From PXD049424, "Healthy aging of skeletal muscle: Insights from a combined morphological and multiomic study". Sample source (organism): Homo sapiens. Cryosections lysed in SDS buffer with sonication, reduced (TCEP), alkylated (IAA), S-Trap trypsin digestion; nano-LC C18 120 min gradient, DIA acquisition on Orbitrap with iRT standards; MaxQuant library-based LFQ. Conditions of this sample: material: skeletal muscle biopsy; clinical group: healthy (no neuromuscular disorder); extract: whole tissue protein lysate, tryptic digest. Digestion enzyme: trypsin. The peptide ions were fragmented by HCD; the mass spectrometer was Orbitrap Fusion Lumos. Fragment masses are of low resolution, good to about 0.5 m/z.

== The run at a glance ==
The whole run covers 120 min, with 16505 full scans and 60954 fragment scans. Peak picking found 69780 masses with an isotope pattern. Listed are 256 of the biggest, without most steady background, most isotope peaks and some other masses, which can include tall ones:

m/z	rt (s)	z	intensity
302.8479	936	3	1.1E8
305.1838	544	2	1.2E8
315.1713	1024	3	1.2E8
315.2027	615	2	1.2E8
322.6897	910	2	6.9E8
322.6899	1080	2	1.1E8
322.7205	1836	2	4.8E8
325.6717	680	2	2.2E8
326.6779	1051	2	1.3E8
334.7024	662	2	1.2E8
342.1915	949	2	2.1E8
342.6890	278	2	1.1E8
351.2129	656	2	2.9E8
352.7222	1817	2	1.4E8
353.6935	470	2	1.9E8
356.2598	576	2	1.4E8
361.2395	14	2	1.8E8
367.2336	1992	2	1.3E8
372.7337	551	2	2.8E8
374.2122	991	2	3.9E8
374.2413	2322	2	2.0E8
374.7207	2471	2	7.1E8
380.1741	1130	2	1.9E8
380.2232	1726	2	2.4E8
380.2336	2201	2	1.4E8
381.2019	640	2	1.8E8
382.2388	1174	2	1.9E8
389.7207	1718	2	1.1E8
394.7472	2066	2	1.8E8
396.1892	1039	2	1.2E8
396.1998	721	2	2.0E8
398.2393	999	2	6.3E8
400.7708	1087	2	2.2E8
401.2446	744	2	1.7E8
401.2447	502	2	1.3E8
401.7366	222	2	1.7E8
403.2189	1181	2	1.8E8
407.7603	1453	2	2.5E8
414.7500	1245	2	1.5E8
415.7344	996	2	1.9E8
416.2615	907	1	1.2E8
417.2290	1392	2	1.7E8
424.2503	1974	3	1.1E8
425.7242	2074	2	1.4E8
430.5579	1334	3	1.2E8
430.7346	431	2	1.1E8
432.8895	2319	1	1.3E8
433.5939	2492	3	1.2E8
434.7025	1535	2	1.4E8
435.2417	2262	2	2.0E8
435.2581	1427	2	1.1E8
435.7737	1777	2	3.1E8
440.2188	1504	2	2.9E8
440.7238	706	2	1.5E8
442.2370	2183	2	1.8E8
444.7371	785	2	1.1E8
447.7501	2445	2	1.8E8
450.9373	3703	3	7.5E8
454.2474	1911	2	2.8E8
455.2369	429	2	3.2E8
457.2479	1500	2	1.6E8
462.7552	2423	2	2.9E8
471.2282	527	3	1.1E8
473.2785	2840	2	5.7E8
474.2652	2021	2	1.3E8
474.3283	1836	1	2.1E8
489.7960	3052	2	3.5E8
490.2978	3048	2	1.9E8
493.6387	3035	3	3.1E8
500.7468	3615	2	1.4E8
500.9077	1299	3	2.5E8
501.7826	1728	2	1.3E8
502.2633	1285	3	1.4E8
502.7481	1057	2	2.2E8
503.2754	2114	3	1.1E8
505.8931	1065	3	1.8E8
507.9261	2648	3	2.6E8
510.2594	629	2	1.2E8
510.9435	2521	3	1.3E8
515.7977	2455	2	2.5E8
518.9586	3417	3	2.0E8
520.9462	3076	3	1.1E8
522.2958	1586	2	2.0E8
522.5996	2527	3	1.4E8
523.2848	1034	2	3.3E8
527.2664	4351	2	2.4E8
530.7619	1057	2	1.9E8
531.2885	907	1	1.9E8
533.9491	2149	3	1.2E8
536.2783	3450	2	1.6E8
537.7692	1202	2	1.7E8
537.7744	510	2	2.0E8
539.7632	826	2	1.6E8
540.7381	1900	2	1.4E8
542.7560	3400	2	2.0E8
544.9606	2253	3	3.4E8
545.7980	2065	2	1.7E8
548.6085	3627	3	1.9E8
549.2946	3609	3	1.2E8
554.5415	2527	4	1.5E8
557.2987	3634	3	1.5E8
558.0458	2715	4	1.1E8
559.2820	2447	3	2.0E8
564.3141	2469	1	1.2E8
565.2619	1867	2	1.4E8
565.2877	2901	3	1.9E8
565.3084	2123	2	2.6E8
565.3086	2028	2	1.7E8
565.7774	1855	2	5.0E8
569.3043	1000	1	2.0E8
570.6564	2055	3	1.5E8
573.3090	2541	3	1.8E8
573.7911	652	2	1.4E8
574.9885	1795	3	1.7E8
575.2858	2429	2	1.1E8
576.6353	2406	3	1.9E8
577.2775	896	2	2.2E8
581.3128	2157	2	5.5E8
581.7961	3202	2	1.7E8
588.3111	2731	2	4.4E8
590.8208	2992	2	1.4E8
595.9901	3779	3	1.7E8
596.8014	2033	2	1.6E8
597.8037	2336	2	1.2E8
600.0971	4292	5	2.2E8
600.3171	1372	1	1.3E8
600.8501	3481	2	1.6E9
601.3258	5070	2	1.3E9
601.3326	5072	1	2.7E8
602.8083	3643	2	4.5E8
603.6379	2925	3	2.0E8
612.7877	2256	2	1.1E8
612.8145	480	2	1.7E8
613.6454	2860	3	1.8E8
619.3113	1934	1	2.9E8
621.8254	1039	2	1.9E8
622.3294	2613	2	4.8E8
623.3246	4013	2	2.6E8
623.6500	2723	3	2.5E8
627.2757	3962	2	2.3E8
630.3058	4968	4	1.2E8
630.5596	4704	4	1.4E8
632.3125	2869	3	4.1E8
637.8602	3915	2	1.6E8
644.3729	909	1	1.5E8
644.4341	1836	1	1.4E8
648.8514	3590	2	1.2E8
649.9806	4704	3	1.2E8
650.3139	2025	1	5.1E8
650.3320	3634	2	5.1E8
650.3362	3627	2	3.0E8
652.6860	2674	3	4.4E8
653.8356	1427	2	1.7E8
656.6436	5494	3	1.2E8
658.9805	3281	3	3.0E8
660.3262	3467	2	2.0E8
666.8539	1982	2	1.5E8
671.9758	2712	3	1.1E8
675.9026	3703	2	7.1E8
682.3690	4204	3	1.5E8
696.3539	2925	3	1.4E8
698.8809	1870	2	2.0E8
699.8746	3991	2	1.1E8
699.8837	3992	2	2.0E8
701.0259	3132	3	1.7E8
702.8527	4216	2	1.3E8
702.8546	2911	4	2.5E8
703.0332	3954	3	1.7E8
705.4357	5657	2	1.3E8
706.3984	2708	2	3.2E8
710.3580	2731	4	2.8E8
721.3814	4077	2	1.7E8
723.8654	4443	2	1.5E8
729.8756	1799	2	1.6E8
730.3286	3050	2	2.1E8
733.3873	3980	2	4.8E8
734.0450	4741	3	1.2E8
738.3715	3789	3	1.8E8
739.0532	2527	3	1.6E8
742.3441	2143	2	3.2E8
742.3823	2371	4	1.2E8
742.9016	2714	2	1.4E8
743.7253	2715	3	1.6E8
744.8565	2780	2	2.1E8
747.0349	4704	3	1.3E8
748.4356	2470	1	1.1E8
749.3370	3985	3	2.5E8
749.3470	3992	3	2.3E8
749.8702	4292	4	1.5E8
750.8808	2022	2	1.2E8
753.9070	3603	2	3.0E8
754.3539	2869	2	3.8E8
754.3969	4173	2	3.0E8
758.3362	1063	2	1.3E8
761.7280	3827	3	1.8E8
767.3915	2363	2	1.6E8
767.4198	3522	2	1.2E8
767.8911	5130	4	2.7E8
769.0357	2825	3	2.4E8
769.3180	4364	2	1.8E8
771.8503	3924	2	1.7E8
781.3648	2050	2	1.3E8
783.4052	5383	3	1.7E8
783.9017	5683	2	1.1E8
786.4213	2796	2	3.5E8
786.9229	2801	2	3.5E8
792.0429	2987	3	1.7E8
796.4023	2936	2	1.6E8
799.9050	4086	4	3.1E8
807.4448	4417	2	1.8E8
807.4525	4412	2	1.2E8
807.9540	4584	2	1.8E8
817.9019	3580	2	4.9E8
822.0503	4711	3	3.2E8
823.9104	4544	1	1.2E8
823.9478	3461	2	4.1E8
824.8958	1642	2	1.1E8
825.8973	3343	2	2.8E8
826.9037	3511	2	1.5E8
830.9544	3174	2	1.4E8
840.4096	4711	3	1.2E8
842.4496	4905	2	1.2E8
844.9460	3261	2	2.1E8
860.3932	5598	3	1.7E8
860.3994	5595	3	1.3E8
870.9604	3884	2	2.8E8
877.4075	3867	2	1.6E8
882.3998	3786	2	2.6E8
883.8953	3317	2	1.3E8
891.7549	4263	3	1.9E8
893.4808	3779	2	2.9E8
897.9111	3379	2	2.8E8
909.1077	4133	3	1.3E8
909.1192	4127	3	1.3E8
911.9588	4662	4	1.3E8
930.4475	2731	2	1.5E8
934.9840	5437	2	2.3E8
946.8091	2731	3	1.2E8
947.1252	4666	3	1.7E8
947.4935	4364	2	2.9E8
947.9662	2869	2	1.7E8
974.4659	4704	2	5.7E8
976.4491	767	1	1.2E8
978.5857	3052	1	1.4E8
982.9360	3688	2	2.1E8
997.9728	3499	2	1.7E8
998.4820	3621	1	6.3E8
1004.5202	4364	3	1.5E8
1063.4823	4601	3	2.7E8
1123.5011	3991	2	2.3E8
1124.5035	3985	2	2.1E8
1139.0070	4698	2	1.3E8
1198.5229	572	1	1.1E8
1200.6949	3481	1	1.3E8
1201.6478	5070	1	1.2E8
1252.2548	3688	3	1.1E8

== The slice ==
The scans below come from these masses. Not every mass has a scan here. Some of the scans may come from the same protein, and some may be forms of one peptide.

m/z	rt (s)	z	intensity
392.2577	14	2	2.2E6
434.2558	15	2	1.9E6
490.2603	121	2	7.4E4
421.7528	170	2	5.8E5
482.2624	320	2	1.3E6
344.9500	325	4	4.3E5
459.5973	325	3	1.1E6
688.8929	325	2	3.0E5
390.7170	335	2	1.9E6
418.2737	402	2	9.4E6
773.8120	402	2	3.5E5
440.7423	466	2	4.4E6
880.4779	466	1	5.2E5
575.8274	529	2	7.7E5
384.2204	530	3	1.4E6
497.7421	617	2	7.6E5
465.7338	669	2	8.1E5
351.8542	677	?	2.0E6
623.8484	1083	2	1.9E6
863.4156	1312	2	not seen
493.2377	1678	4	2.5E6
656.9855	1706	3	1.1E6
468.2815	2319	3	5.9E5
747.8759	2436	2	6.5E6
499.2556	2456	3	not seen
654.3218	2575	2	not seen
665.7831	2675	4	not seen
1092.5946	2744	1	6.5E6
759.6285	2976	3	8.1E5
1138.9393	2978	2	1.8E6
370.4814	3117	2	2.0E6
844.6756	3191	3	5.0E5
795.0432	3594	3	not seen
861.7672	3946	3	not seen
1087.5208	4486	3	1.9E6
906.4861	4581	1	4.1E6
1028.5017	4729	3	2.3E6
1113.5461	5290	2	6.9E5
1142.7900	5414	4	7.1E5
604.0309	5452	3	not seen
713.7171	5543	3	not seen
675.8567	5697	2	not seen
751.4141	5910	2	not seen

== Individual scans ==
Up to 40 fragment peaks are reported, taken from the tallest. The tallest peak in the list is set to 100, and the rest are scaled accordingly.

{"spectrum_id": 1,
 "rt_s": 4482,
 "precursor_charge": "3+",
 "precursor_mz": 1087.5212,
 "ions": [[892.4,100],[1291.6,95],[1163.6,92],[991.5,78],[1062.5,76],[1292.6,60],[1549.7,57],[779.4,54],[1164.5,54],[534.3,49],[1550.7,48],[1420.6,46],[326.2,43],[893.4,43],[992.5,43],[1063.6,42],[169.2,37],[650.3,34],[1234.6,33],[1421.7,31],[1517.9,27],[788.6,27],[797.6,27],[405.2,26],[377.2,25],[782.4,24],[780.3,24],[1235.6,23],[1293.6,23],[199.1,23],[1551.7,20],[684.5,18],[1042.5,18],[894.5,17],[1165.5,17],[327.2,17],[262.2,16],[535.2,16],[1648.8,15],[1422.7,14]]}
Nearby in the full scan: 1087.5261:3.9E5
Top hit: EPPVEFTKPLEDQ(+0.98)TVEEGATAVLEC(+57.02)EVSR (prob. 45%); alternatively EPPVEFTKPLEDQTVEEGATAVLEC(+57.02)EVSR at M+1 (prob. 20%)
The 1 Da shift has two readings: isotope or deamidation.
From: Titin (TTN, Q8WZ42), if the peptide is right
Assignments (first sequence):
* 199.1 = a2
* 262.2 = y2
* 405.2 = b4-H2O
* 534.3 = b5-H2O
* 535.2 = b5-H2O isotope
* 650.3 = y5
* 779.4 = y6
* 780.3 = y6 isotope
* 782.4 = b7-H2O
* 892.4 = y7
* 893.4 = y7 isotope
* 991.5 = y8
* 992.5 = y8 isotope
* 1062.5 = y9
* 1063.6 = y9 isotope
* 1163.6 = y10
* 1164.5 = y10 isotope
* 1234.6 = y11
* 1235.6 = y11 isotope
* 1291.6 = y12
* 1292.6 = y12 isotope
* 1420.6 = y13
* 1421.7 = y13 isotope
* 1517.9 = y27^2+
* 1549.7 = y14
* 1550.7 = y14 isotope
* 1648.8 = y15

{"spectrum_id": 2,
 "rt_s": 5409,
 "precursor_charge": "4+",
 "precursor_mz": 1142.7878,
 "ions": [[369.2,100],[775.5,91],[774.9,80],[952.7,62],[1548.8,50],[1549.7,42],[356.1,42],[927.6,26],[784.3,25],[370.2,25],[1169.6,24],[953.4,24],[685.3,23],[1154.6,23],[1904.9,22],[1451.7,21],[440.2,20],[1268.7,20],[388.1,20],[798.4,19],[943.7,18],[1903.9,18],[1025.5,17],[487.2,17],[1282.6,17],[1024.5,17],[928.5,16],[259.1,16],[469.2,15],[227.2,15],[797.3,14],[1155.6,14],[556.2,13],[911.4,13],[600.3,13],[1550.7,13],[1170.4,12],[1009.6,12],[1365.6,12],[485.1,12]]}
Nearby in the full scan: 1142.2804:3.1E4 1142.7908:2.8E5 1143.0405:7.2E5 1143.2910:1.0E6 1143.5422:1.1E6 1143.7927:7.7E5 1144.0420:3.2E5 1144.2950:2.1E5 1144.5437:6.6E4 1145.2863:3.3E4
Top hit: EEEVLPVEVTEEPEEEPISEEEIPEEPPSIEEVEEVAPPR (prob. 90%)
From: Titin (TTN, Q8WZ42)
Assignments:
* 259.1 = b2
* 369.2 = y3
* 370.2 = y3 isotope
* 388.1 = b3
* 440.2 = y4
* 469.2 = b4-H2O
* 487.2 = b4
* 600.3 = b5
* 774.9 = y14^2+
* 797.3 = y7
* 952.7 = y17^2+
* 1024.5 = b9
* 1025.5 = y9
* 1154.6 = y10
* 1155.6 = y10 isotope
* 1365.6 = b12-H2O
* 1451.7 = y13
* 1548.8 = y14
* 1549.7 = y14 isotope
* 1903.9 = y17
* 1904.9 = y17 isotope

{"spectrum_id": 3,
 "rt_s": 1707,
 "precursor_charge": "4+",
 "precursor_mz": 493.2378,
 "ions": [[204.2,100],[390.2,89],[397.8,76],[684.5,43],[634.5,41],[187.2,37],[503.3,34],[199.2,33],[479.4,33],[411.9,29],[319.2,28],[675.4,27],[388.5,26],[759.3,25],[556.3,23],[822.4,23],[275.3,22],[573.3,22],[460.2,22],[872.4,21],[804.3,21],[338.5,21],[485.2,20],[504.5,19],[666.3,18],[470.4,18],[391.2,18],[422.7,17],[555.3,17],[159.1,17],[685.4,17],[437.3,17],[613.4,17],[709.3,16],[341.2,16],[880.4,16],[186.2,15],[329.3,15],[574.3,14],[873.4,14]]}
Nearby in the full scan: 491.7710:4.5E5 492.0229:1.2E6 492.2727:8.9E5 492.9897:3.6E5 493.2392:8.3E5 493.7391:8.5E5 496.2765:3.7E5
Top hit: DDKTLESGDKYDVIADGK at M+1 (prob. 90%)
From: Titin (TTN, Q8WZ42)
Assignments:
* 186.2 = y2-H2O
* 204.2 = y2
* 319.2 = y3
* 341.2 = b3-H2O
* 390.2 = y4
* 391.2 = y4 isotope
* 460.2 = b4
* 485.2 = y5-H2O
* 503.3 = y5
* 555.3 = b5-H2O
* 556.3 = b5-NH3
* 573.3 = b5
* 634.5 = y12^2+
* 675.4 = b12-H2O^2+
* 684.5 = b12^2+
* 880.4 = y8

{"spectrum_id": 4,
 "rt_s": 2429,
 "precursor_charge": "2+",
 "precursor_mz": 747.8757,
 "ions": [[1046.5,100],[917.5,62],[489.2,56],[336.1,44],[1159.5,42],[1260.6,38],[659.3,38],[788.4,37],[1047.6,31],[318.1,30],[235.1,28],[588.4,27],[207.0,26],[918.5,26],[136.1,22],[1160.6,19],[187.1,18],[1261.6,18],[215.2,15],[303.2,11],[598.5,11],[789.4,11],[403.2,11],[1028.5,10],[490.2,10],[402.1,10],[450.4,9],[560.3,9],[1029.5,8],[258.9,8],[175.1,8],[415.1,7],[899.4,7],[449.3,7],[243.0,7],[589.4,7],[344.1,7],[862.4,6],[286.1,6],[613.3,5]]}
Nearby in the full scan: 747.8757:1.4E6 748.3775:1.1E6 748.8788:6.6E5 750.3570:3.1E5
Top hit: AYTLEEEAVSVQR (prob. 99%)
From: Titin (TTN, Q8WZ42)
Assignments:
* 136.1 = immonium Y
* 175.1 = y1
* 207.0 = a2
* 235.1 = b2
* 286.1 = y2-NH3
* 303.2 = y2
* 318.1 = b3-H2O
* 336.1 = b3
* 402.1 = y3
* 449.3 = b4
* 450.4 = y8-H2O^2+
* 489.2 = y4
* 490.2 = y4 isotope
* 560.3 = b5-H2O
* 588.4 = y5
* 589.4 = y5 isotope
* 659.3 = y6
* 788.4 = y7
* 789.4 = y7 isotope
* 899.4 = y8-H2O
* 917.5 = y8
* 918.5 = y8 isotope
* 1028.5 = y9-H2O
* 1029.5 = y9-H2O isotope
* 1046.5 = y9
* 1047.6 = y9 isotope
* 1159.5 = y10
* 1160.6 = y10 isotope
* 1260.6 = y11
* 1261.6 = y11 isotope

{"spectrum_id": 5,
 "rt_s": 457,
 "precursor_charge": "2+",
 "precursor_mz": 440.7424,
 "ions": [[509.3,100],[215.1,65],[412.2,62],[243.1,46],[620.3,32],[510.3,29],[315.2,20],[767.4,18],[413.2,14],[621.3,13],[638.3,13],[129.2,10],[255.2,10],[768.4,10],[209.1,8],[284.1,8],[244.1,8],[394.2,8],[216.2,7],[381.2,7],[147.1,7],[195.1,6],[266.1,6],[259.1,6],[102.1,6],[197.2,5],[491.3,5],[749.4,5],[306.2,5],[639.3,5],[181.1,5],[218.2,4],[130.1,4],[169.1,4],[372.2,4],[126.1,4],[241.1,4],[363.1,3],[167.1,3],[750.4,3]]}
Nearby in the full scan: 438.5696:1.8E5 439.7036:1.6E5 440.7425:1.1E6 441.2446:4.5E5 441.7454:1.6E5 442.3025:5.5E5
Top hit: IEEPPPAK (prob. 99%)
From: Titin (TTN, Q8WZ42)
Assignments:
* 129.2 = y1-H2O
* 147.1 = y1
* 215.1 = a2
* 218.2 = y2
* 243.1 = b2
* 255.2 = y5^2+
* 315.2 = y3
* 372.2 = b3
* 394.2 = y4-H2O
* 412.2 = y4
* 413.2 = y4 isotope
* 491.3 = y5-H2O
* 509.3 = y5
* 510.3 = y5 isotope
* 638.3 = y6
* 639.3 = y6 isotope
* 749.4 = y7-H2O
* 767.4 = y7
* 768.4 = y7 isotope

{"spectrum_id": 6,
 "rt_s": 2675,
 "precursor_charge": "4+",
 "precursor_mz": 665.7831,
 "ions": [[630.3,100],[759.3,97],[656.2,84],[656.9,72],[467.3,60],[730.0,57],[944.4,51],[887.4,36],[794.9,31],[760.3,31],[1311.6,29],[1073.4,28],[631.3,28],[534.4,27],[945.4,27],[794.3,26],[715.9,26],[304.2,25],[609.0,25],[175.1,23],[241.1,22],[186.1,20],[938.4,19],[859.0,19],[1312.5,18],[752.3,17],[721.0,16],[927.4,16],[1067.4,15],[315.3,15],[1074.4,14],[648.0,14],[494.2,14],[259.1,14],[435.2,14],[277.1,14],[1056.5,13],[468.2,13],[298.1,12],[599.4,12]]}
Top hit: KEVHEEWEEDFEEGQEYYER (prob. 99%)
From: Titin (TTN, Q8WZ42)
Assignments:
* 175.1 = y1
* 241.1 = b2-NH3
* 304.2 = y2
* 467.3 = y3
* 468.2 = y3 isotope
* 494.2 = b4
* 534.4 = b8^2+
* 630.3 = y4
* 631.3 = y4 isotope
* 656.2 = b10^2+
* 721.0 = b11-H2O^2+
* 730.0 = b11^2+
* 752.3 = b6
* 759.3 = y5
* 760.3 = y5 isotope
* 794.3 = b12^2+
* 859.0 = b13^2+
* 887.4 = y6
* 927.4 = y7-NH3
* 938.4 = b7
* 944.4 = y7
* 945.4 = y7 isotope
* 1056.5 = y8-NH3
* 1067.4 = b8
* 1073.4 = y8
* 1074.4 = y8 isotope
* 1311.6 = b10
* 1312.5 = b10 isotope

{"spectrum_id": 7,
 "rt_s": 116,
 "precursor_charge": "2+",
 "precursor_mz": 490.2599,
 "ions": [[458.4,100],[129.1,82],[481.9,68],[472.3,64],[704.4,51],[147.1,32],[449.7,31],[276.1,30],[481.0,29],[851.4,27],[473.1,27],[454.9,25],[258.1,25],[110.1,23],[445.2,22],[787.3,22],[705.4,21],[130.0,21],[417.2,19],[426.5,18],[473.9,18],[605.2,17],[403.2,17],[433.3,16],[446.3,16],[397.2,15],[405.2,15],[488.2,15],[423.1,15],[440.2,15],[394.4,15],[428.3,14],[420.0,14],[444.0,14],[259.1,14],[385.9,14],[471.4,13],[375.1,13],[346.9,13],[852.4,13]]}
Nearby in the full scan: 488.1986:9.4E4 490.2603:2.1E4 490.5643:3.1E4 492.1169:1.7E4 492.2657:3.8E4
Top hit: KM(+15.99)VISEEK (prob. 99%)
From: Titin (TTN, Q8WZ42)
Assignments:
* 129.1 = y1-H2O
* 147.1 = y1
* 258.1 = b2-H2O or y2-H2O
* 276.1 = b2 or y2
* 375.1 = b3
* 405.2 = y3
* 417.2 = b7^2+ or y7-H2O^2+
* 488.2 = b4
* 605.2 = y5
* 704.4 = y6
* 705.4 = y6 isotope
* 851.4 = y7
* 852.4 = y7 isotope

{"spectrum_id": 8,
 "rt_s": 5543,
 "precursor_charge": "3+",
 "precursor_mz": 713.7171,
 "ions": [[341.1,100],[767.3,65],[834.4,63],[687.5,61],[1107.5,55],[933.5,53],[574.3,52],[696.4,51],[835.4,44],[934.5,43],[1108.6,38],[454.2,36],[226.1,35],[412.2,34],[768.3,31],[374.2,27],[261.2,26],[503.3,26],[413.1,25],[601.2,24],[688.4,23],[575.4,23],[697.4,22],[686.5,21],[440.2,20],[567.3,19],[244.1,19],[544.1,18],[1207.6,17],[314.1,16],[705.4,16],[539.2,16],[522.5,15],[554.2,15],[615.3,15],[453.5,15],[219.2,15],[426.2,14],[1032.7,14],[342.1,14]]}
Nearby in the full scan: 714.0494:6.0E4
Top hit: PQDILEAPGADVVFLAELNK (prob. 99%)
From: Titin (TTN, Q8WZ42)
Assignments:
* 226.1 = b2
* 244.1 = y2-NH3
* 261.2 = y2
* 341.1 = b3
* 374.2 = y3
* 454.2 = b4
* 503.3 = y4
* 554.2 = b11^2+
* 567.3 = b5
* 574.3 = y5
* 575.4 = y5 isotope
* 687.5 = y6
* 688.4 = y6 isotope
* 696.4 = b6
* 697.4 = b6 isotope
* 767.3 = b7
* 768.3 = b7 isotope
* 834.4 = y7
* 835.4 = y7 isotope
* 933.5 = y8
* 1032.7 = y9
* 1107.5 = b11
* 1108.6 = b11 isotope

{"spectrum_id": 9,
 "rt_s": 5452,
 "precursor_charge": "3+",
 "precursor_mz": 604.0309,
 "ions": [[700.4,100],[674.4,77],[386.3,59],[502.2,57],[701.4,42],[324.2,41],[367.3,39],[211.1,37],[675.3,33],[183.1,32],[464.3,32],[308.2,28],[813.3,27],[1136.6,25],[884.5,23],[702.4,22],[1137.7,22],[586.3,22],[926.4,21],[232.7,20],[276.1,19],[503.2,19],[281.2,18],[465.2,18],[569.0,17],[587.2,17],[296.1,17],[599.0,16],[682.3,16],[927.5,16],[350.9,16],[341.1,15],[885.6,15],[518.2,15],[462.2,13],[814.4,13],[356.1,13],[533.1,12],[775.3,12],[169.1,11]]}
Top hit: PVVAPPIPLLLPTPEEK (prob. 99%)
From: Titin (TTN, Q8WZ42)
Assignments:
* 169.1 = a2
* 232.7 = b5^2+
* 276.1 = y2
* 281.2 = b6^2+
* 296.1 = b3
* 350.9 = y6^2+
* 367.3 = b4
* 386.3 = b8^2+
* 464.3 = b5
* 502.2 = y4
* 503.2 = y4 isotope
* 569.0 = y10^2+
* 586.3 = y5-NH3
* 674.4 = b7
* 675.3 = b7 isotope
* 682.3 = y6-H2O
* 700.4 = y6
* 701.4 = y6 isotope
* 813.3 = y7
* 814.4 = y7 isotope
* 884.5 = b9
* 885.6 = b9 isotope
* 926.4 = y8
* 927.5 = y8 isotope
* 1136.6 = y10
* 1137.7 = y10 isotope

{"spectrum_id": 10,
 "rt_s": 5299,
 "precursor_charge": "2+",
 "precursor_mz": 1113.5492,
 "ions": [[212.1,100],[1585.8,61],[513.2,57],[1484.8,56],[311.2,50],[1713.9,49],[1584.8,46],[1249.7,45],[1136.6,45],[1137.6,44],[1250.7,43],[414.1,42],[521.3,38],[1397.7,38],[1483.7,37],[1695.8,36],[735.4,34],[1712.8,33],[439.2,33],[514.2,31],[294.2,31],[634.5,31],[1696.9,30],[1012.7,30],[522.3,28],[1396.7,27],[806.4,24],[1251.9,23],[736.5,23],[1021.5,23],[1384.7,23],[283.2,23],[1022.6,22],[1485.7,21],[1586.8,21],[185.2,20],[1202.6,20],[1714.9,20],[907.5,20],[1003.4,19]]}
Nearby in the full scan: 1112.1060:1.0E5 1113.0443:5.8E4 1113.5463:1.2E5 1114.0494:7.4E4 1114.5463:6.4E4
Top hit: DSPNVQTSFLDN(+0.98)TATLNIFK (prob. 60%); alternatively DSPNVQ(+0.98)TSFLDNTATLNIFK (prob. 25%)
Too few site-determining ions to place the modification firmly.
From: Titin (TTN, Q8WZ42)
Assignments (first sequence):
* 185.2 = b2-H2O
* 294.2 = y2
* 414.1 = b4
* 513.2 = b5
* 521.3 = y4
* 634.5 = y5
* 735.4 = y6
* 806.4 = y7
* 907.5 = y8
* 1003.4 = y18-H2O^2+
* 1012.7 = y18^2+
* 1397.7 = y12
* 1484.8 = y13
* 1485.7 = y13 isotope
* 1585.8 = y14
* 1586.8 = y14 isotope
* 1713.9 = y15
* 1714.9 = y15 isotope

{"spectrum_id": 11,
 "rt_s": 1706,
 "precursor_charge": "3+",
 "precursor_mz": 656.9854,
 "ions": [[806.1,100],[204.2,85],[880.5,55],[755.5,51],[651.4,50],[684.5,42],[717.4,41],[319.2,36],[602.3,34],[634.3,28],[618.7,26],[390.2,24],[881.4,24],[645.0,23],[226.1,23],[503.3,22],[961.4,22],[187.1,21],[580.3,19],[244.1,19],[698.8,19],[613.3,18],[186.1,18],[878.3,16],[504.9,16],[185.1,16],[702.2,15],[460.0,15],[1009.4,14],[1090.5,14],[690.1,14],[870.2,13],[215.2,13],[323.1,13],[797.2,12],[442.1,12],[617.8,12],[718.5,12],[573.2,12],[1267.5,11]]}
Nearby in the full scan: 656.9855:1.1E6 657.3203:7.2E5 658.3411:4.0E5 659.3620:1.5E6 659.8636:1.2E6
Top hit: DDKTLESGDKYDVIADGK (prob. 99%)
From: Titin (TTN, Q8WZ42)
Assignments:
* 186.1 = y2-H2O
* 187.1 = y2-NH3
* 204.2 = y2
* 319.2 = y3
* 390.2 = y4
* 442.1 = b4-H2O
* 503.3 = y5
* 504.9 = y9^2+
* 573.2 = b5
* 580.3 = y16^3+
* 602.3 = y6
* 617.8 = b11-H2O^2+
* 634.3 = y12^2+
* 651.4 = precursor-H2O^3+
* 684.5 = b12^2+
* 690.1 = y13-H2O^2+
* 698.8 = y13^2+
* 702.2 = b6
* 717.4 = y7
* 718.5 = y7 isotope
* 755.5 = y14^2+
* 806.1 = y15^2+
* 870.2 = y16^2+
* 880.5 = y8
* 881.4 = y8 isotope
* 961.4 = b9
* 1267.5 = y12

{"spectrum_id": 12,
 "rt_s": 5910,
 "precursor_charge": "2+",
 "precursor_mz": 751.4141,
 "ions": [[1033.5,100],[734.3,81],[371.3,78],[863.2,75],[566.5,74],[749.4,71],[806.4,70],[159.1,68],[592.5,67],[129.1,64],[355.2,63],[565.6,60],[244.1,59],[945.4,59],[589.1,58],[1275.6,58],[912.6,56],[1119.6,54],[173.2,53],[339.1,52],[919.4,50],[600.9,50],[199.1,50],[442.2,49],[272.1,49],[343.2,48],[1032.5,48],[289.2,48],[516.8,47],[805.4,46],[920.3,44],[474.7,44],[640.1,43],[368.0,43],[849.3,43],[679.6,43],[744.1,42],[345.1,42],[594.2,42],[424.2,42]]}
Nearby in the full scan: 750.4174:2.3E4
Top hit: IEEPPPAKVPEAPK (prob. 30%)
From: Titin (TTN, Q8WZ42), if the peptide is right
Assignments:
* 244.1 = y2
* 640.1 = y6
* 734.3 = b7
* 1033.5 = y10

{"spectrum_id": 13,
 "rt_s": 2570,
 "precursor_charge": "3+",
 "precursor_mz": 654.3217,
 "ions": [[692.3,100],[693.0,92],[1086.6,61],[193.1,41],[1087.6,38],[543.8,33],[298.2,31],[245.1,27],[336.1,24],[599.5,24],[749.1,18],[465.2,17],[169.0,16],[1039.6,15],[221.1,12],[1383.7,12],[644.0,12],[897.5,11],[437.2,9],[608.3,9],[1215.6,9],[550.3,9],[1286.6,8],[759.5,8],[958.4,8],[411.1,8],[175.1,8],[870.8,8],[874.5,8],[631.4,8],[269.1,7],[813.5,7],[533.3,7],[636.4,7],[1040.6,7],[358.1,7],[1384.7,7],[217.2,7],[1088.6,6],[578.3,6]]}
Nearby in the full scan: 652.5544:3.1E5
Top hit: GYDEIPAEPN(+0.98)DKTEILR (prob. 95%)
From: Titin (TTN, Q8WZ42)
Assignments:
* 169.0 = b3^2+
* 175.1 = y1
* 193.1 = a2
* 221.1 = b2
* 336.1 = b3
* 437.2 = a4
* 465.2 = b4
* 543.8 = y9^2+
* 550.3 = a5
* 578.3 = b5
* 599.5 = y10-H2O^2+
* 608.3 = y10^2+
* 631.4 = y5
* 644.0 = y11^2+
* 692.3 = y12^2+
* 749.1 = y13^2+
* 759.5 = y6
* 813.5 = y14^2+
* 870.8 = y15^2+
* 874.5 = y7
* 1086.6 = y9
* 1087.6 = y9 isotope
* 1215.6 = y10
* 1286.6 = y11
* 1383.7 = y12
* 1384.7 = y12 isotope

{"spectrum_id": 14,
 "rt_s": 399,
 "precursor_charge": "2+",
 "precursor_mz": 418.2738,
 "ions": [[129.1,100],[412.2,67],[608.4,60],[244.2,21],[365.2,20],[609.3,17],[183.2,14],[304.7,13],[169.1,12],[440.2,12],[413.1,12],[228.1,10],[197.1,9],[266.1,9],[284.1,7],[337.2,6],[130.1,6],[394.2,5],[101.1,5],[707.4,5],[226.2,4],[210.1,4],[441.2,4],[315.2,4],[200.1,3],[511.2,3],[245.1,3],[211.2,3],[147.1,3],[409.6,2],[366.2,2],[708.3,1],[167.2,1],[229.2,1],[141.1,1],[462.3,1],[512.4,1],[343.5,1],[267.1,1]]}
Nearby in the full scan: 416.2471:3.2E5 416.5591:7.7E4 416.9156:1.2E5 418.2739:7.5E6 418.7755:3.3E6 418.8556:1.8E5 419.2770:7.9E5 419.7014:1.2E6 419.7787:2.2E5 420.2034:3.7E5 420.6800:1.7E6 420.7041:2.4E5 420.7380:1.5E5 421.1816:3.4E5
Top hit: KVPVPAPK (prob. 80%)
From: Titin (TTN, Q8WZ42), if the peptide is right
Assignments:
* 101.1 = a1
* 129.1 = y1-H2O
* 147.1 = y1
* 200.1 = a2
* 210.1 = b2-H2O
* 226.2 = y2-H2O
* 228.1 = b2
* 244.2 = y2
* 304.7 = y6^2+
* 315.2 = y3
* 394.2 = y4-H2O
* 412.2 = y4
* 413.1 = y4 isotope
* 511.2 = y5
* 512.4 = y5 isotope
* 608.4 = y6
* 609.3 = y6 isotope
* 707.4 = y7
* 708.3 = y7 isotope

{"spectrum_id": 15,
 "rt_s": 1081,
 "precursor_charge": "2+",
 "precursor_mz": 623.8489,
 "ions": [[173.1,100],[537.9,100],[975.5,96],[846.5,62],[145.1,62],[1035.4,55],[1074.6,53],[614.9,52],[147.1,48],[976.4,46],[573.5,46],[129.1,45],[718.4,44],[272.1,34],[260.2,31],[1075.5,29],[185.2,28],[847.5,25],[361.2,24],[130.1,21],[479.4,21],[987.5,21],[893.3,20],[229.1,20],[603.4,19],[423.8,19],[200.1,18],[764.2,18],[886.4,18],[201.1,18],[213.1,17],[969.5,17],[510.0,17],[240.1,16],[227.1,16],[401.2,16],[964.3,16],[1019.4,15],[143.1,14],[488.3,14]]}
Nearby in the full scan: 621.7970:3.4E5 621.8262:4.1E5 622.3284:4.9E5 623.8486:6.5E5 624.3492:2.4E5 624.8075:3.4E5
Top hit: TAVEKDEITLK (prob. 99%)
From: Titin (TTN, Q8WZ42)
Assignments:
* 129.1 = y1-H2O
* 145.1 = a2
* 147.1 = y1
* 173.1 = b2
* 260.2 = y2
* 272.1 = b3
* 361.2 = y3
* 401.2 = b4
* 423.8 = y7^2+
* 479.4 = y8-H2O^2+
* 488.3 = y8^2+
* 537.9 = y9^2+
* 573.5 = y10^2+
* 603.4 = y5
* 614.9 = precursor-H2O^2+
* 718.4 = y6
* 846.5 = y7
* 847.5 = y7 isotope
* 886.4 = b8
* 969.5 = b9-H2O
* 975.5 = y8
* 976.4 = y8 isotope
* 987.5 = b9
* 1074.6 = y9
* 1075.5 = y9 isotope

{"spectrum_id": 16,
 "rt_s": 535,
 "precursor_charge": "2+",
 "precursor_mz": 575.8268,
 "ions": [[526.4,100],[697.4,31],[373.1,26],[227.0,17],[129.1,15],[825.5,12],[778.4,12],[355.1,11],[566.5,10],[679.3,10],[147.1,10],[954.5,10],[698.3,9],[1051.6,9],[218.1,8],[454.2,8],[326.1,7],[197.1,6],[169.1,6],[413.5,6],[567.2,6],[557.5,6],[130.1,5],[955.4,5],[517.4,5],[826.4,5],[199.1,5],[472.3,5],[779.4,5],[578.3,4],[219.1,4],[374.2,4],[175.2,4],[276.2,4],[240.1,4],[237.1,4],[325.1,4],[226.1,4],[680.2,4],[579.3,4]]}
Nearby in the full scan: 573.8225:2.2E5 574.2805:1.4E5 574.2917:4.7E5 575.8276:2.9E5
Top hit: VPEKPQVPEK (prob. 99%)
From: Titin (TTN, Q8WZ42)
Assignments:
* 129.1 = y1-H2O
* 147.1 = y1
* 169.1 = a2
* 197.1 = b2
* 276.2 = y2
* 326.1 = b3
* 355.1 = y3-H2O
* 373.1 = y3
* 374.2 = y3 isotope
* 472.3 = y4
* 526.4 = y9^2+
* 566.5 = precursor-H2O^2+
* 679.3 = b6
* 680.2 = b6 isotope
* 697.4 = y6
* 698.3 = y6 isotope
* 778.4 = b7
* 779.4 = b7 isotope
* 825.5 = y7
* 826.4 = y7 isotope
* 954.5 = y8
* 955.4 = y8 isotope
* 1051.6 = y9

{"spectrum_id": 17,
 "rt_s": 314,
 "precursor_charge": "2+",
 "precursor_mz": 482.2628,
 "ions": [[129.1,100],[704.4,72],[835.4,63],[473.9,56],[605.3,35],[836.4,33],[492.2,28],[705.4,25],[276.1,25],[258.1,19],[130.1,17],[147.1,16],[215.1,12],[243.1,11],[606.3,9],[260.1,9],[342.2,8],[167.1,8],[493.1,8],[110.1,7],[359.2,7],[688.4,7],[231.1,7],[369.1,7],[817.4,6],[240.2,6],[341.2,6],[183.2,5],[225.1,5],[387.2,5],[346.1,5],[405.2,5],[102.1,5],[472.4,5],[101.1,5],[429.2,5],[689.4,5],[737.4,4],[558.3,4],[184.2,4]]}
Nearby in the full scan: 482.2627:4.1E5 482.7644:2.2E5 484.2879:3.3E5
Relative to scan 7, the neutral mass is about 15.99 Da lighter. The peaks in common include that scan's y1, y3, y5 and y6. Moved by the same mass: scan 7's b3 to 359.2, b4 to 472.4, y7 to 835.4.
Top hit: KMVISEEK (prob. 99%)
From: Titin (TTN, Q8WZ42)
Assignments:
* 101.1 = a1
* 129.1 = y1-H2O
* 147.1 = y1
* 243.1 = b2-NH3
* 258.1 = y2-H2O
* 260.1 = b2
* 276.1 = y2
* 341.2 = b3-H2O
* 342.2 = b3-NH3
* 359.2 = b3
* 387.2 = y3-H2O
* 405.2 = y3
* 472.4 = b4
* 492.2 = y4
* 493.1 = y4 isotope
* 605.3 = y5
* 606.3 = y5 isotope
* 688.4 = b6
* 704.4 = y6
* 705.4 = y6 isotope
* 835.4 = y7
* 836.4 = y7 isotope

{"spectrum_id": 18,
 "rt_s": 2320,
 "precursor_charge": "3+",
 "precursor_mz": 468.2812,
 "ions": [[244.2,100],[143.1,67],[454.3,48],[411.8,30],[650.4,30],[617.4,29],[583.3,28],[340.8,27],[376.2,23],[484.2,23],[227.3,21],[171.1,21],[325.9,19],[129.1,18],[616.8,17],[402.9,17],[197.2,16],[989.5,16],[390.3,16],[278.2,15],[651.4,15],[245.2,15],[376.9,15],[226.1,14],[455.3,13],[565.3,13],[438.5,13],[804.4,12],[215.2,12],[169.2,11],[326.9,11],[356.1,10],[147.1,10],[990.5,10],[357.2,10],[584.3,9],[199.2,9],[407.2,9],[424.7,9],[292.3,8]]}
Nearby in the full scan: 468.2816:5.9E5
Top hit: AVPEEKVPVPIPK (prob. 99%)
From: Titin (TTN, Q8WZ42)
Assignments:
* 129.1 = y1-H2O
* 143.1 = a2
* 147.1 = y1
* 171.1 = b2
* 226.1 = y2-H2O
* 244.2 = y2
* 325.9 = y6^2+
* 411.8 = y11^3+
* 454.3 = y4
* 455.3 = y4 isotope
* 616.8 = y11^2+
* 650.4 = y6
* 651.4 = y6 isotope

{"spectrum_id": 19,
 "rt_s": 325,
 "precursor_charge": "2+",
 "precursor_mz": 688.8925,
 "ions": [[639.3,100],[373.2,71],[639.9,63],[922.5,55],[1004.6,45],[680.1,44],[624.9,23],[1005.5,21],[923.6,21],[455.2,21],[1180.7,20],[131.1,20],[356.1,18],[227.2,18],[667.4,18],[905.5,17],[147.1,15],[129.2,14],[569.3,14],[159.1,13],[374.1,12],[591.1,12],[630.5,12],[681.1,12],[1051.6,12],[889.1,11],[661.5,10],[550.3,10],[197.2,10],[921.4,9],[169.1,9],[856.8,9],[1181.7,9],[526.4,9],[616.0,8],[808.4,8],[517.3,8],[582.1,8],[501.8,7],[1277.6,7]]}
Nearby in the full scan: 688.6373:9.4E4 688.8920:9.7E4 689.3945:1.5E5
Top hit: VPEEPKKPVPEK (prob. 99%)
From: Titin (TTN, Q8WZ42)
Assignments:
* 129.2 = y1-H2O
* 147.1 = y1
* 169.1 = a2
* 197.2 = b2
* 356.1 = y3-NH3
* 373.2 = y3
* 374.1 = y3 isotope
* 455.2 = b4
* 517.3 = y9-H2O^2+
* 526.4 = y9^2+
* 569.3 = y5
* 591.1 = y10^2+
* 616.0 = b11^2+
* 630.5 = y11-H2O^2+
* 639.3 = y11^2+
* 680.1 = precursor-H2O^2+
* 808.4 = b7
* 905.5 = b8
* 922.5 = y8
* 923.6 = y8 isotope
* 1004.6 = b9
* 1005.5 = b9 isotope
* 1051.6 = y9
* 1180.7 = y10
* 1181.7 = y10 isotope
* 1277.6 = y11

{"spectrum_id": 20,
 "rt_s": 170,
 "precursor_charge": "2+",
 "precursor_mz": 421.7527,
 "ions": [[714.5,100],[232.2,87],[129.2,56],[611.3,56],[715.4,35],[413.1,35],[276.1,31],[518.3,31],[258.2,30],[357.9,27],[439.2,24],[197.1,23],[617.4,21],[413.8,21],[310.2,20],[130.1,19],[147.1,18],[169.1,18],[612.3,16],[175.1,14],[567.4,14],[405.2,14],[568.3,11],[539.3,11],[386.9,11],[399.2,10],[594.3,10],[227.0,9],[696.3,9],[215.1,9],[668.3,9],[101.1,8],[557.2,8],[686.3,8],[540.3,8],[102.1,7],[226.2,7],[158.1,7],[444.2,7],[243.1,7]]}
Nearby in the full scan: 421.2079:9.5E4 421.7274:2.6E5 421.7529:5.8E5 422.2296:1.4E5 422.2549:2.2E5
Top hit: KPVLEEK (prob. 99%)
From: Titin (TTN, Q8WZ42)
Assignments:
* 101.1 = a1
* 129.2 = y1-H2O
* 147.1 = y1
* 226.2 = b2
* 258.2 = y2-H2O
* 276.1 = y2
* 357.9 = y6^2+
* 405.2 = y3
* 413.1 = precursor-H2O^2+
* 518.3 = y4
* 539.3 = a5
* 567.4 = b5
* 617.4 = y5
* 696.3 = b6
* 714.5 = y6
* 715.4 = y6 isotope

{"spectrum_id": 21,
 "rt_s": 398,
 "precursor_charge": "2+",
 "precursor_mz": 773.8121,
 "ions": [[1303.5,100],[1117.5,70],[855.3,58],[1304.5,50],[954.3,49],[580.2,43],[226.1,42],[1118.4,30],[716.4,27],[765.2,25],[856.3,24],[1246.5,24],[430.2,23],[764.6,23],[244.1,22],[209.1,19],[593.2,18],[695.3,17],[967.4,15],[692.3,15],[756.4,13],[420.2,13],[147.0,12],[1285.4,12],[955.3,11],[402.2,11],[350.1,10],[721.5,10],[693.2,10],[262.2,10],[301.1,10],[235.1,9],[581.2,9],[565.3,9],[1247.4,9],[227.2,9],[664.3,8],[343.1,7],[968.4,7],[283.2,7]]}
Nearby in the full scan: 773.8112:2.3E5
Top hit: DKGEYVC(+57.02)DC(+57.02)GTDK (prob. 99%)
From: Titin (TTN, Q8WZ42)
Assignments:
* 147.0 = y1
* 226.1 = b2-H2O
* 244.1 = b2
* 262.2 = y2
* 283.2 = b3-H2O
* 301.1 = b3
* 402.2 = a4 or y4-H2O
* 420.2 = y4
* 430.2 = b4
* 565.3 = a5
* 580.2 = y5
* 581.2 = y5 isotope
* 593.2 = b5
* 664.3 = a6
* 692.3 = b6
* 695.3 = y6
* 716.4 = y12^2+
* 764.6 = precursor-H2O^2+
* 855.3 = y7
* 856.3 = y7 isotope
* 954.3 = y8
* 955.3 = y8 isotope
* 967.4 = b8
* 968.4 = b8 isotope
* 1117.5 = y9
* 1118.4 = y9 isotope
* 1246.5 = y10
* 1247.4 = y10 isotope
* 1285.4 = b11
* 1303.5 = y11
* 1304.5 = y11 isotope

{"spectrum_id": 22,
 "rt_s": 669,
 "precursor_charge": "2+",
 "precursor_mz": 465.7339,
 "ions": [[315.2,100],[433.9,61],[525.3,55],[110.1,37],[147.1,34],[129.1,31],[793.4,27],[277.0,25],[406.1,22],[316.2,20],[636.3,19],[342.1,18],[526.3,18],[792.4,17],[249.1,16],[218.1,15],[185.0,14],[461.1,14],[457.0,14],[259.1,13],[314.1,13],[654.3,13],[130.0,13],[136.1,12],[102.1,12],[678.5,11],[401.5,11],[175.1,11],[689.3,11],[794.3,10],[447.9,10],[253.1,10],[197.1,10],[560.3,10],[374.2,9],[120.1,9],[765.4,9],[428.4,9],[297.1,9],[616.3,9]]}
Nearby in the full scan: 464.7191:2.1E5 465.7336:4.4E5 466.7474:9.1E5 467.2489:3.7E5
Top hit: M(+15.99)EEPLPAK (prob. 99%)
From: Titin (TTN, Q8WZ42)
Assignments:
* 129.1 = y1-H2O
* 147.1 = y1
* 218.1 = y2
* 249.1 = a2
* 259.1 = b2-H2O
* 277.0 = b2
* 297.1 = y3-H2O
* 315.2 = y3
* 406.1 = b3
* 457.0 = precursor-H2O^2+
* 525.3 = y5
* 526.3 = y5 isotope
* 616.3 = b5
* 636.3 = y6-H2O
* 654.3 = y6
* 765.4 = y7-H2O

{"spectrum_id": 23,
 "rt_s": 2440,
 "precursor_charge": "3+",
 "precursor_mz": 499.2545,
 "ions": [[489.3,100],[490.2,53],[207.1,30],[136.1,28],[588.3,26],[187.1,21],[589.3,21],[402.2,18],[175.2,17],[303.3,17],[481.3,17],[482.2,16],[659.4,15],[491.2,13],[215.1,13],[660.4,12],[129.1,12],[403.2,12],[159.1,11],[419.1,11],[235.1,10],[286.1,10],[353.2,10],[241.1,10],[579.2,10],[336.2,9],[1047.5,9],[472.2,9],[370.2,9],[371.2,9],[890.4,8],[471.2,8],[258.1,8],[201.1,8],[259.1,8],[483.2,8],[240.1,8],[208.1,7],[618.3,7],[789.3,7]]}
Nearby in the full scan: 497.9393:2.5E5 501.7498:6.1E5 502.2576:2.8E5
Top hit: AYTLEEEAVSVQR at M+1 (prob. 99%)
From: Titin (TTN, Q8WZ42)
Assignments:
* 136.1 = immonium Y
* 175.2 = y1
* 207.1 = a2
* 235.1 = b2
* 286.1 = y2-NH3
* 303.3 = y2
* 336.2 = b3
* 402.2 = y3
* 419.1 = b7^2+
* 471.2 = y4-H2O
* 472.2 = y4-NH3
* 489.3 = y4
* 588.3 = y5
* 659.4 = y6

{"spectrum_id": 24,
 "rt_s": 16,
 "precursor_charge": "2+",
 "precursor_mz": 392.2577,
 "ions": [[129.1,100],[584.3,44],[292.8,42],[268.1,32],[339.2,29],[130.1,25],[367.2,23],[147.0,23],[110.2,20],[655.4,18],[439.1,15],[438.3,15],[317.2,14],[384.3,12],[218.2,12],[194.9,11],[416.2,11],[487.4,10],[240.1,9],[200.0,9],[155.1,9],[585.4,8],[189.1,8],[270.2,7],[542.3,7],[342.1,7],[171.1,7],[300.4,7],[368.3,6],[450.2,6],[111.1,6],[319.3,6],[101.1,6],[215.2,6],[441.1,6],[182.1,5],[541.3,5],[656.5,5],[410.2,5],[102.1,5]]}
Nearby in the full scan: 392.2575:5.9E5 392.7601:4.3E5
Top hit: KAPAVVAK (prob. 99%)
From: Titin (TTN, Q8WZ42)
Assignments:
* 101.1 = a1
* 129.1 = y1-H2O
* 147.0 = y1
* 182.1 = b2-H2O
* 200.0 = b2
* 218.2 = y2
* 292.8 = y6^2+
* 317.2 = y3
* 416.2 = y4
* 450.2 = b5-NH3
* 487.4 = y5
* 584.3 = y6
* 585.4 = y6 isotope
* 655.4 = y7
* 656.5 = y7 isotope

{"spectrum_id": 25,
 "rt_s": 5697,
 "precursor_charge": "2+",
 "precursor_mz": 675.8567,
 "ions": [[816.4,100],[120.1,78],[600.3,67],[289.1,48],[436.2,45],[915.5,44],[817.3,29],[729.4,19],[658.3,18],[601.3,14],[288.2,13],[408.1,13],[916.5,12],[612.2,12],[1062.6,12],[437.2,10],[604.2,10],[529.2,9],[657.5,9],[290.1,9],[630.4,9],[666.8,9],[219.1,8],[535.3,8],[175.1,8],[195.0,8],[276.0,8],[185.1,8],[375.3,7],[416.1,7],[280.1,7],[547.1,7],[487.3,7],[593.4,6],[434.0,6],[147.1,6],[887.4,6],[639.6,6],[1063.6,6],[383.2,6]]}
Top hit: (+27.99)-LFFVSEPQSIR (prob. 85%)
From: Titin (TTN, Q8WZ42)
Assignments:
* 120.1 = immonium F
* 175.1 = y1
* 288.2 = y2
* 289.1 = b2
* 375.3 = y3
* 408.1 = a3
* 436.2 = b3
* 437.2 = b3 isotope
* 535.3 = b4
* 600.3 = y5
* 601.3 = y5 isotope
* 666.8 = precursor-H2O^2+
* 729.4 = y6
* 816.4 = y7
* 817.3 = y7 isotope
* 915.5 = y8
* 916.5 = y8 isotope
* 1062.6 = y9

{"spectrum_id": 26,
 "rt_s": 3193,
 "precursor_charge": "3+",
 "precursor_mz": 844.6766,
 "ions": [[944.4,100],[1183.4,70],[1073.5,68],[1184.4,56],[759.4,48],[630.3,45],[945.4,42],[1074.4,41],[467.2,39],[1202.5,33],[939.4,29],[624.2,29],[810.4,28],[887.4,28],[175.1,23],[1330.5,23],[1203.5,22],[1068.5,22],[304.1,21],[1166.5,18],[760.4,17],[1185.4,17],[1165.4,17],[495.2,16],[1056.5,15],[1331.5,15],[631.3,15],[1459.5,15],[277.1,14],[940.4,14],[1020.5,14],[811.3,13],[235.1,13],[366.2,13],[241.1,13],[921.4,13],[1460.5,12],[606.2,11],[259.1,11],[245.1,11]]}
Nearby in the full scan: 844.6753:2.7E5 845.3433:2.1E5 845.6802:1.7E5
Against scan 6, the neutral mass is about 128.10 Da lighter. Recurring here: scan 6's y1, y2, y3, y4, y5, y6, y7 and y8. Moved by the same mass: scan 6's b4 to 366.2 (b3 here), b6 to 624.2 (b5 here), b7 to 810.4 (b6 here), b8 to 939.4 (b7 here), b10 to 1183.4 (b9 here).
Top hit: EVHEEWEEDFEEGQEYYER (prob. 99%)
From: Titin (TTN, Q8WZ42)
Assignments:
* 175.1 = y1
* 304.1 = y2
* 366.2 = b3
* 467.2 = y3
* 495.2 = b4
* 606.2 = b5-H2O
* 624.2 = b5
* 630.3 = y4
* 631.3 = y4 isotope
* 759.4 = y5
* 760.4 = y5 isotope
* 810.4 = b6
* 811.3 = b6 isotope
* 887.4 = y6
* 921.4 = b7-H2O
* 939.4 = b7
* 940.4 = b7 isotope
* 944.4 = y7
* 945.4 = y7 isotope
* 1056.5 = y8-NH3
* 1068.5 = b8
* 1073.5 = y8
* 1074.4 = y8 isotope
* 1165.4 = b9-H2O
* 1183.4 = b9
* 1184.4 = b9 isotope
* 1202.5 = y9
* 1203.5 = y9 isotope
* 1330.5 = b10
* 1331.5 = b10 isotope
* 1459.5 = b11
* 1460.5 = b11 isotope

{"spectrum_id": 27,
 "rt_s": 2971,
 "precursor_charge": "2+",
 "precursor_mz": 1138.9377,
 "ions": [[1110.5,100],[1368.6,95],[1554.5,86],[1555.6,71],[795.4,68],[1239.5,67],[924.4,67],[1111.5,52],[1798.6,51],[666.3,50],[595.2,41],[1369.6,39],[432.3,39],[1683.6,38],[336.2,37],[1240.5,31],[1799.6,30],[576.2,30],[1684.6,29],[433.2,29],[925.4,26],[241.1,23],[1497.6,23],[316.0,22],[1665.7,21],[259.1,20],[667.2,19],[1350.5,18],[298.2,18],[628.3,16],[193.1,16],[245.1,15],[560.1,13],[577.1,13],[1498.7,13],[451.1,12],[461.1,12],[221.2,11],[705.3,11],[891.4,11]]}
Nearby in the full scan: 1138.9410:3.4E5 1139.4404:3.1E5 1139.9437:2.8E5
Top hit: EEGYDEGEEEWEEAYQER (prob. 99%)
From: Titin (TTN, Q8WZ42)
Assignments:
* 241.1 = b2-H2O
* 259.1 = b2
* 298.2 = b3-H2O
* 316.0 = b3
* 432.3 = y3
* 451.1 = a4
* 461.1 = b4-H2O
* 576.2 = b5-H2O
* 577.1 = b5-H2O isotope
* 595.2 = y4
* 666.3 = y5
* 667.2 = y5 isotope
* 705.3 = b6-H2O
* 795.4 = y6
* 891.4 = b8-H2O
* 924.4 = y7
* 925.4 = y7 isotope
* 1110.5 = y8
* 1111.5 = y8 isotope
* 1239.5 = y9
* 1240.5 = y9 isotope
* 1350.5 = y10-H2O
* 1368.6 = y10
* 1369.6 = y10 isotope
* 1497.6 = y11
* 1498.7 = y11 isotope
* 1554.5 = y12
* 1555.6 = y12 isotope
* 1665.7 = y13-H2O
* 1683.6 = y13
* 1684.6 = y13 isotope
* 1798.6 = y14
* 1799.6 = y14 isotope

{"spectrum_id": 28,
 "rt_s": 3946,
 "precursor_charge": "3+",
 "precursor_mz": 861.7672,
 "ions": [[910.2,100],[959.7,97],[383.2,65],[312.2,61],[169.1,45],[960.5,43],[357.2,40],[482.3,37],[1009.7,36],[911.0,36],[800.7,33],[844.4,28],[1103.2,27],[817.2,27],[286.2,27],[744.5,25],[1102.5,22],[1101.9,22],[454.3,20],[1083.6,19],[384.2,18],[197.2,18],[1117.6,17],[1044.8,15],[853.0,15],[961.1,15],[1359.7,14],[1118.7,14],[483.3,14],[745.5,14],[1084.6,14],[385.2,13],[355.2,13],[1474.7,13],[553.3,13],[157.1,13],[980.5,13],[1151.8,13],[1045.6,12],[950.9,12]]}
Top hit: LAPVDAVVGESADFECHVTGTQPIK (prob. 99%)
From: Titin (TTN, Q8WZ42)
Assignments:
* 157.1 = a2
* 357.2 = y3
* 383.2 = b8^2+
* 454.3 = y12^3+
* 744.5 = y7
* 745.5 = y7 isotope
* 800.7 = y23^3+
* 817.2 = y15^2+
* 910.2 = y17^2+
* 950.9 = y18-NH3^2+ or y18-H2O^2+
* 959.7 = y18^2+
* 980.5 = y9
* 1044.8 = y20^2+
* 1083.6 = y10
* 1084.6 = y10 isotope
* 1102.5 = y21^2+
* 1151.8 = y22^2+
* 1359.7 = y12
* 1474.7 = y13

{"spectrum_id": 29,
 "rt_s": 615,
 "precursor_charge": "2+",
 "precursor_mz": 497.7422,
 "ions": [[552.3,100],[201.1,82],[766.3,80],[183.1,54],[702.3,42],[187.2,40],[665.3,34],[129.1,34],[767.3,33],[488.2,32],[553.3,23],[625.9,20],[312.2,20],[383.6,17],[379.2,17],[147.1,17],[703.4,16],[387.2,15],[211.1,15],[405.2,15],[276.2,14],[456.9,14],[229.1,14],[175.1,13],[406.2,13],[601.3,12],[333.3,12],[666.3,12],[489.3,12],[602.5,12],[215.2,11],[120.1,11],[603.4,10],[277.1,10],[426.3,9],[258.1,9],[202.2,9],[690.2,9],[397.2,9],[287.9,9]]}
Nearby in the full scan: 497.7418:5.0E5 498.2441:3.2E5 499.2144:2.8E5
Top hit: EVTIM(+15.99)EEK (prob. 99%)
From: Titin (TTN, Q8WZ42)
Assignments:
* 129.1 = y1-H2O
* 147.1 = y1
* 201.1 = a2
* 211.1 = b2-H2O
* 229.1 = b2
* 258.1 = y2-H2O
* 276.2 = y2
* 312.2 = b3-H2O
* 333.3 = y5^2+
* 387.2 = y3-H2O
* 405.2 = y3
* 488.2 = precursor-H2O^2+
* 552.3 = y4
* 553.3 = y4 isotope
* 665.3 = y5
* 666.3 = y5 isotope
* 766.3 = y6
* 767.3 = y6 isotope

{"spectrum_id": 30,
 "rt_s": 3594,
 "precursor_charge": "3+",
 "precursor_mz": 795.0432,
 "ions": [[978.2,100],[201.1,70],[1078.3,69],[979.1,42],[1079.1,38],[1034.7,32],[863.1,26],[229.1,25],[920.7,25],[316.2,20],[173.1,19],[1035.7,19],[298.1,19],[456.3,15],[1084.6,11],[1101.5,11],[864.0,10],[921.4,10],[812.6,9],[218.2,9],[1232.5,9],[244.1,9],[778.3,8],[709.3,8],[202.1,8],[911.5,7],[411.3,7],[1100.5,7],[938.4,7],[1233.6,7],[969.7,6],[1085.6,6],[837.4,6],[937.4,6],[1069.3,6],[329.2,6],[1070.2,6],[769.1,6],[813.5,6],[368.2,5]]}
Top hit: DLSIDDTSQIRVEAMGMSSEAK (prob. 90%)
From: Titin (TTN, Q8WZ42)
Assignments:
* 201.1 = a2
* 218.2 = y2
* 229.1 = b2
* 298.1 = b3-H2O
* 316.2 = b3
* 329.2 = y3-H2O
* 411.3 = b4-H2O
* 456.3 = y9^2+
* 709.3 = y7
* 769.1 = y14^2+
* 812.6 = y15^2+
* 863.1 = y16^2+
* 911.5 = y9
* 920.7 = y17^2+
* 978.2 = y18^2+
* 1034.7 = y19^2+
* 1078.3 = y20^2+

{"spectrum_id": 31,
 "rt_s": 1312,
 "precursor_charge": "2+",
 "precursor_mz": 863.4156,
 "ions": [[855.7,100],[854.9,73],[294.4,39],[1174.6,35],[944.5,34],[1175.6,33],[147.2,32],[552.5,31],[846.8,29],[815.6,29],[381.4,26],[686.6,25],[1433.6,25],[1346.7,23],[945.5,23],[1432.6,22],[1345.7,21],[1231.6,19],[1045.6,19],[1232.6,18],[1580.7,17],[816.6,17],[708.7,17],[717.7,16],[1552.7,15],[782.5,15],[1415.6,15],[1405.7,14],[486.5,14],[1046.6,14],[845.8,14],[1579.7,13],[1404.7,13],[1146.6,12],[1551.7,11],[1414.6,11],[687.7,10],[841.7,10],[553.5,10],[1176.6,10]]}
Top hit: RLSETVEETEGNSFK (prob. 99%)
From: Titin (TTN, Q8WZ42)
Assignments:
* 147.2 = y1
* 294.4 = y2
* 381.4 = y3
* 486.5 = b4
* 552.5 = y5
* 553.5 = y5 isotope
* 686.6 = b6
* 687.7 = b6 isotope
* 782.5 = y7
* 815.6 = b7
* 816.6 = b7 isotope
* 854.9 = precursor-H2O^2+
* 944.5 = b8
* 945.5 = b8 isotope
* 1045.6 = b9
* 1046.6 = b9 isotope
* 1146.6 = a10
* 1174.6 = b10
* 1231.6 = b11
* 1232.6 = b11 isotope
* 1345.7 = b12
* 1404.7 = a13
* 1414.6 = b13-H2O
* 1415.6 = b13-NH3
* 1432.6 = b13
* 1433.6 = b13 isotope
* 1551.7 = y14-H2O or a14
* 1552.7 = y14-NH3
* 1579.7 = b14

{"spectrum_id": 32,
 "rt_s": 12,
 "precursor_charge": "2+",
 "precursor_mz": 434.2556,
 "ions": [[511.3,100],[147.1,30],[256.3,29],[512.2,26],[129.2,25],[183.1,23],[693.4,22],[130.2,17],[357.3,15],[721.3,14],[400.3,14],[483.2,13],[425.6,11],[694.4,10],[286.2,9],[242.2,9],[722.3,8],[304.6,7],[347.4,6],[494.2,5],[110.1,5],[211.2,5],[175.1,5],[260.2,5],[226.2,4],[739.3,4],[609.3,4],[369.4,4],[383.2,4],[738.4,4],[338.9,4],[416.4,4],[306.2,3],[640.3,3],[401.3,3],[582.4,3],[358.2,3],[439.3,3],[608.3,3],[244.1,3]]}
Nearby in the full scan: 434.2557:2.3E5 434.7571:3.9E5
Top hit: REPQPIK (prob. 98%)
From: Titin (TTN, Q8WZ42)
Assignments:
* 129.2 = a1 or y1-H2O
* 147.1 = y1
* 242.2 = y2-H2O
* 256.3 = b4^2+
* 260.2 = y2
* 286.2 = b2
* 357.3 = y3
* 358.2 = y3 isotope
* 383.2 = b3
* 425.6 = precursor-H2O^2+
* 483.2 = a4
* 494.2 = b4-NH3
* 511.3 = b4
* 512.2 = b4 isotope
* 582.4 = y5
* 608.3 = b5
* 693.4 = y6-H2O or a6
* 721.3 = b6
* 722.3 = b6 isotope

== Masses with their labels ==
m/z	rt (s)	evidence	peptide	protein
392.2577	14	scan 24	KAPAVVAK	TTN
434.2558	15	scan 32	REPQPIK	TTN
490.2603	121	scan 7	KM(+15.99)VISEEK	TTN
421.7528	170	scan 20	KPVLEEK	TTN
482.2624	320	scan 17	KMVISEEK	TTN
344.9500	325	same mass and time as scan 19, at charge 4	VPEEPKKPVPEK	TTN
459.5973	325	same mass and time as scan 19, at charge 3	VPEEPKKPVPEK	TTN
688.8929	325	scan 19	VPEEPKKPVPEK	TTN
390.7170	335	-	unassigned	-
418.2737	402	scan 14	KVPVPAPK (uncertain)	TTN, if the peptide is right
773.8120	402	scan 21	DKGEYVC(+57.02)DC(+57.02)GTDK	TTN
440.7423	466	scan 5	IEEPPPAK	TTN
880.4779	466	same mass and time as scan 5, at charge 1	IEEPPPAK	TTN
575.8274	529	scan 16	VPEKPQVPEK	TTN
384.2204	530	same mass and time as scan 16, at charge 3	VPEKPQVPEK	TTN
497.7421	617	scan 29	EVTIM(+15.99)EEK	TTN
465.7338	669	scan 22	M(+15.99)EEPLPAK	TTN
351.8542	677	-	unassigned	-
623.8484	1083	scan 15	TAVEKDEITLK	TTN
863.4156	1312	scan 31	RLSETVEETEGNSFK	TTN
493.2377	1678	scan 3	DDKTLESGDKYDVIADGK at M+1	TTN
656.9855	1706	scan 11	DDKTLESGDKYDVIADGK	TTN
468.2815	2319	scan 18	AVPEEKVPVPIPK	TTN
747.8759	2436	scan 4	AYTLEEEAVSVQR	TTN
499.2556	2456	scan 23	AYTLEEEAVSVQR at M+1	TTN
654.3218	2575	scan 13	GYDEIPAEPN(+0.98)DKTEILR	TTN
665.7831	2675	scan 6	KEVHEEWEEDFEEGQEYYER	TTN
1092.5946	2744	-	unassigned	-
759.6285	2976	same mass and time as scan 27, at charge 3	EEGYDEGEEEWEEAYQER	TTN
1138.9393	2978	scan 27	EEGYDEGEEEWEEAYQER	TTN
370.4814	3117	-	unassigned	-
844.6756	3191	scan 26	EVHEEWEEDFEEGQEYYER	TTN
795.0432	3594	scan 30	DLSIDDTSQIRVEAMGMSSEAK	TTN
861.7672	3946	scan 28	LAPVDAVVGESADFECHVTGTQPIK	TTN
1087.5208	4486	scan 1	EPPVEFTKPLEDQ(+0.98)TVEEGATAVLEC(+57.02)EVSR (only a guess)	TTN, if the peptide is right
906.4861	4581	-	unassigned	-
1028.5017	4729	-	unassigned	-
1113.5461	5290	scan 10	DSPNVQTSFLDN(+0.98)TATLNIFK (site uncertain)	TTN
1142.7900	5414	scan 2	EEEVLPVEVTEEPEEEPISEEEIPEEPPSIEEVEEVAPPR	TTN
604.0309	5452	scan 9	PVVAPPIPLLLPTPEEK	TTN
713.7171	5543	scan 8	PQDILEAPGADVVFLAELNK	TTN
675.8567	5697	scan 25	(+27.99)-LFFVSEPQSIR	TTN
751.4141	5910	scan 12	IEEPPPAKVPEAPK (only a guess)	TTN, if the peptide is right

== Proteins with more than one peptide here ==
- Scans 2, 3, 4, 5, 6, 7, 8, 9, 10, 11, 13, 15, 16, 17, 18, 19, 20, 21, 22, 23, 24, 25, 26, 27, 28, 29, 30, 31 and 32: 26 peptides of Titin (TTN, Q8WZ42). These scans cover residues 9026-9045, 9086-9110, 9181-9195, 9381-9391, 9886-9902, 10037-10074, 10166-10173, 10499-10506, 10535-10546, 10555-10562, 10639-10653, 10656-10668, 10745-10757, 11156-11195, 11632-11639, 11708-11714, 11835-11844, 12268-12284, 12600-12610, 12654-12666, 12916-12937, 13514-13531 and 13845-13864 of its 34350 residues. Scans 1, 12 and 14 may belong here too.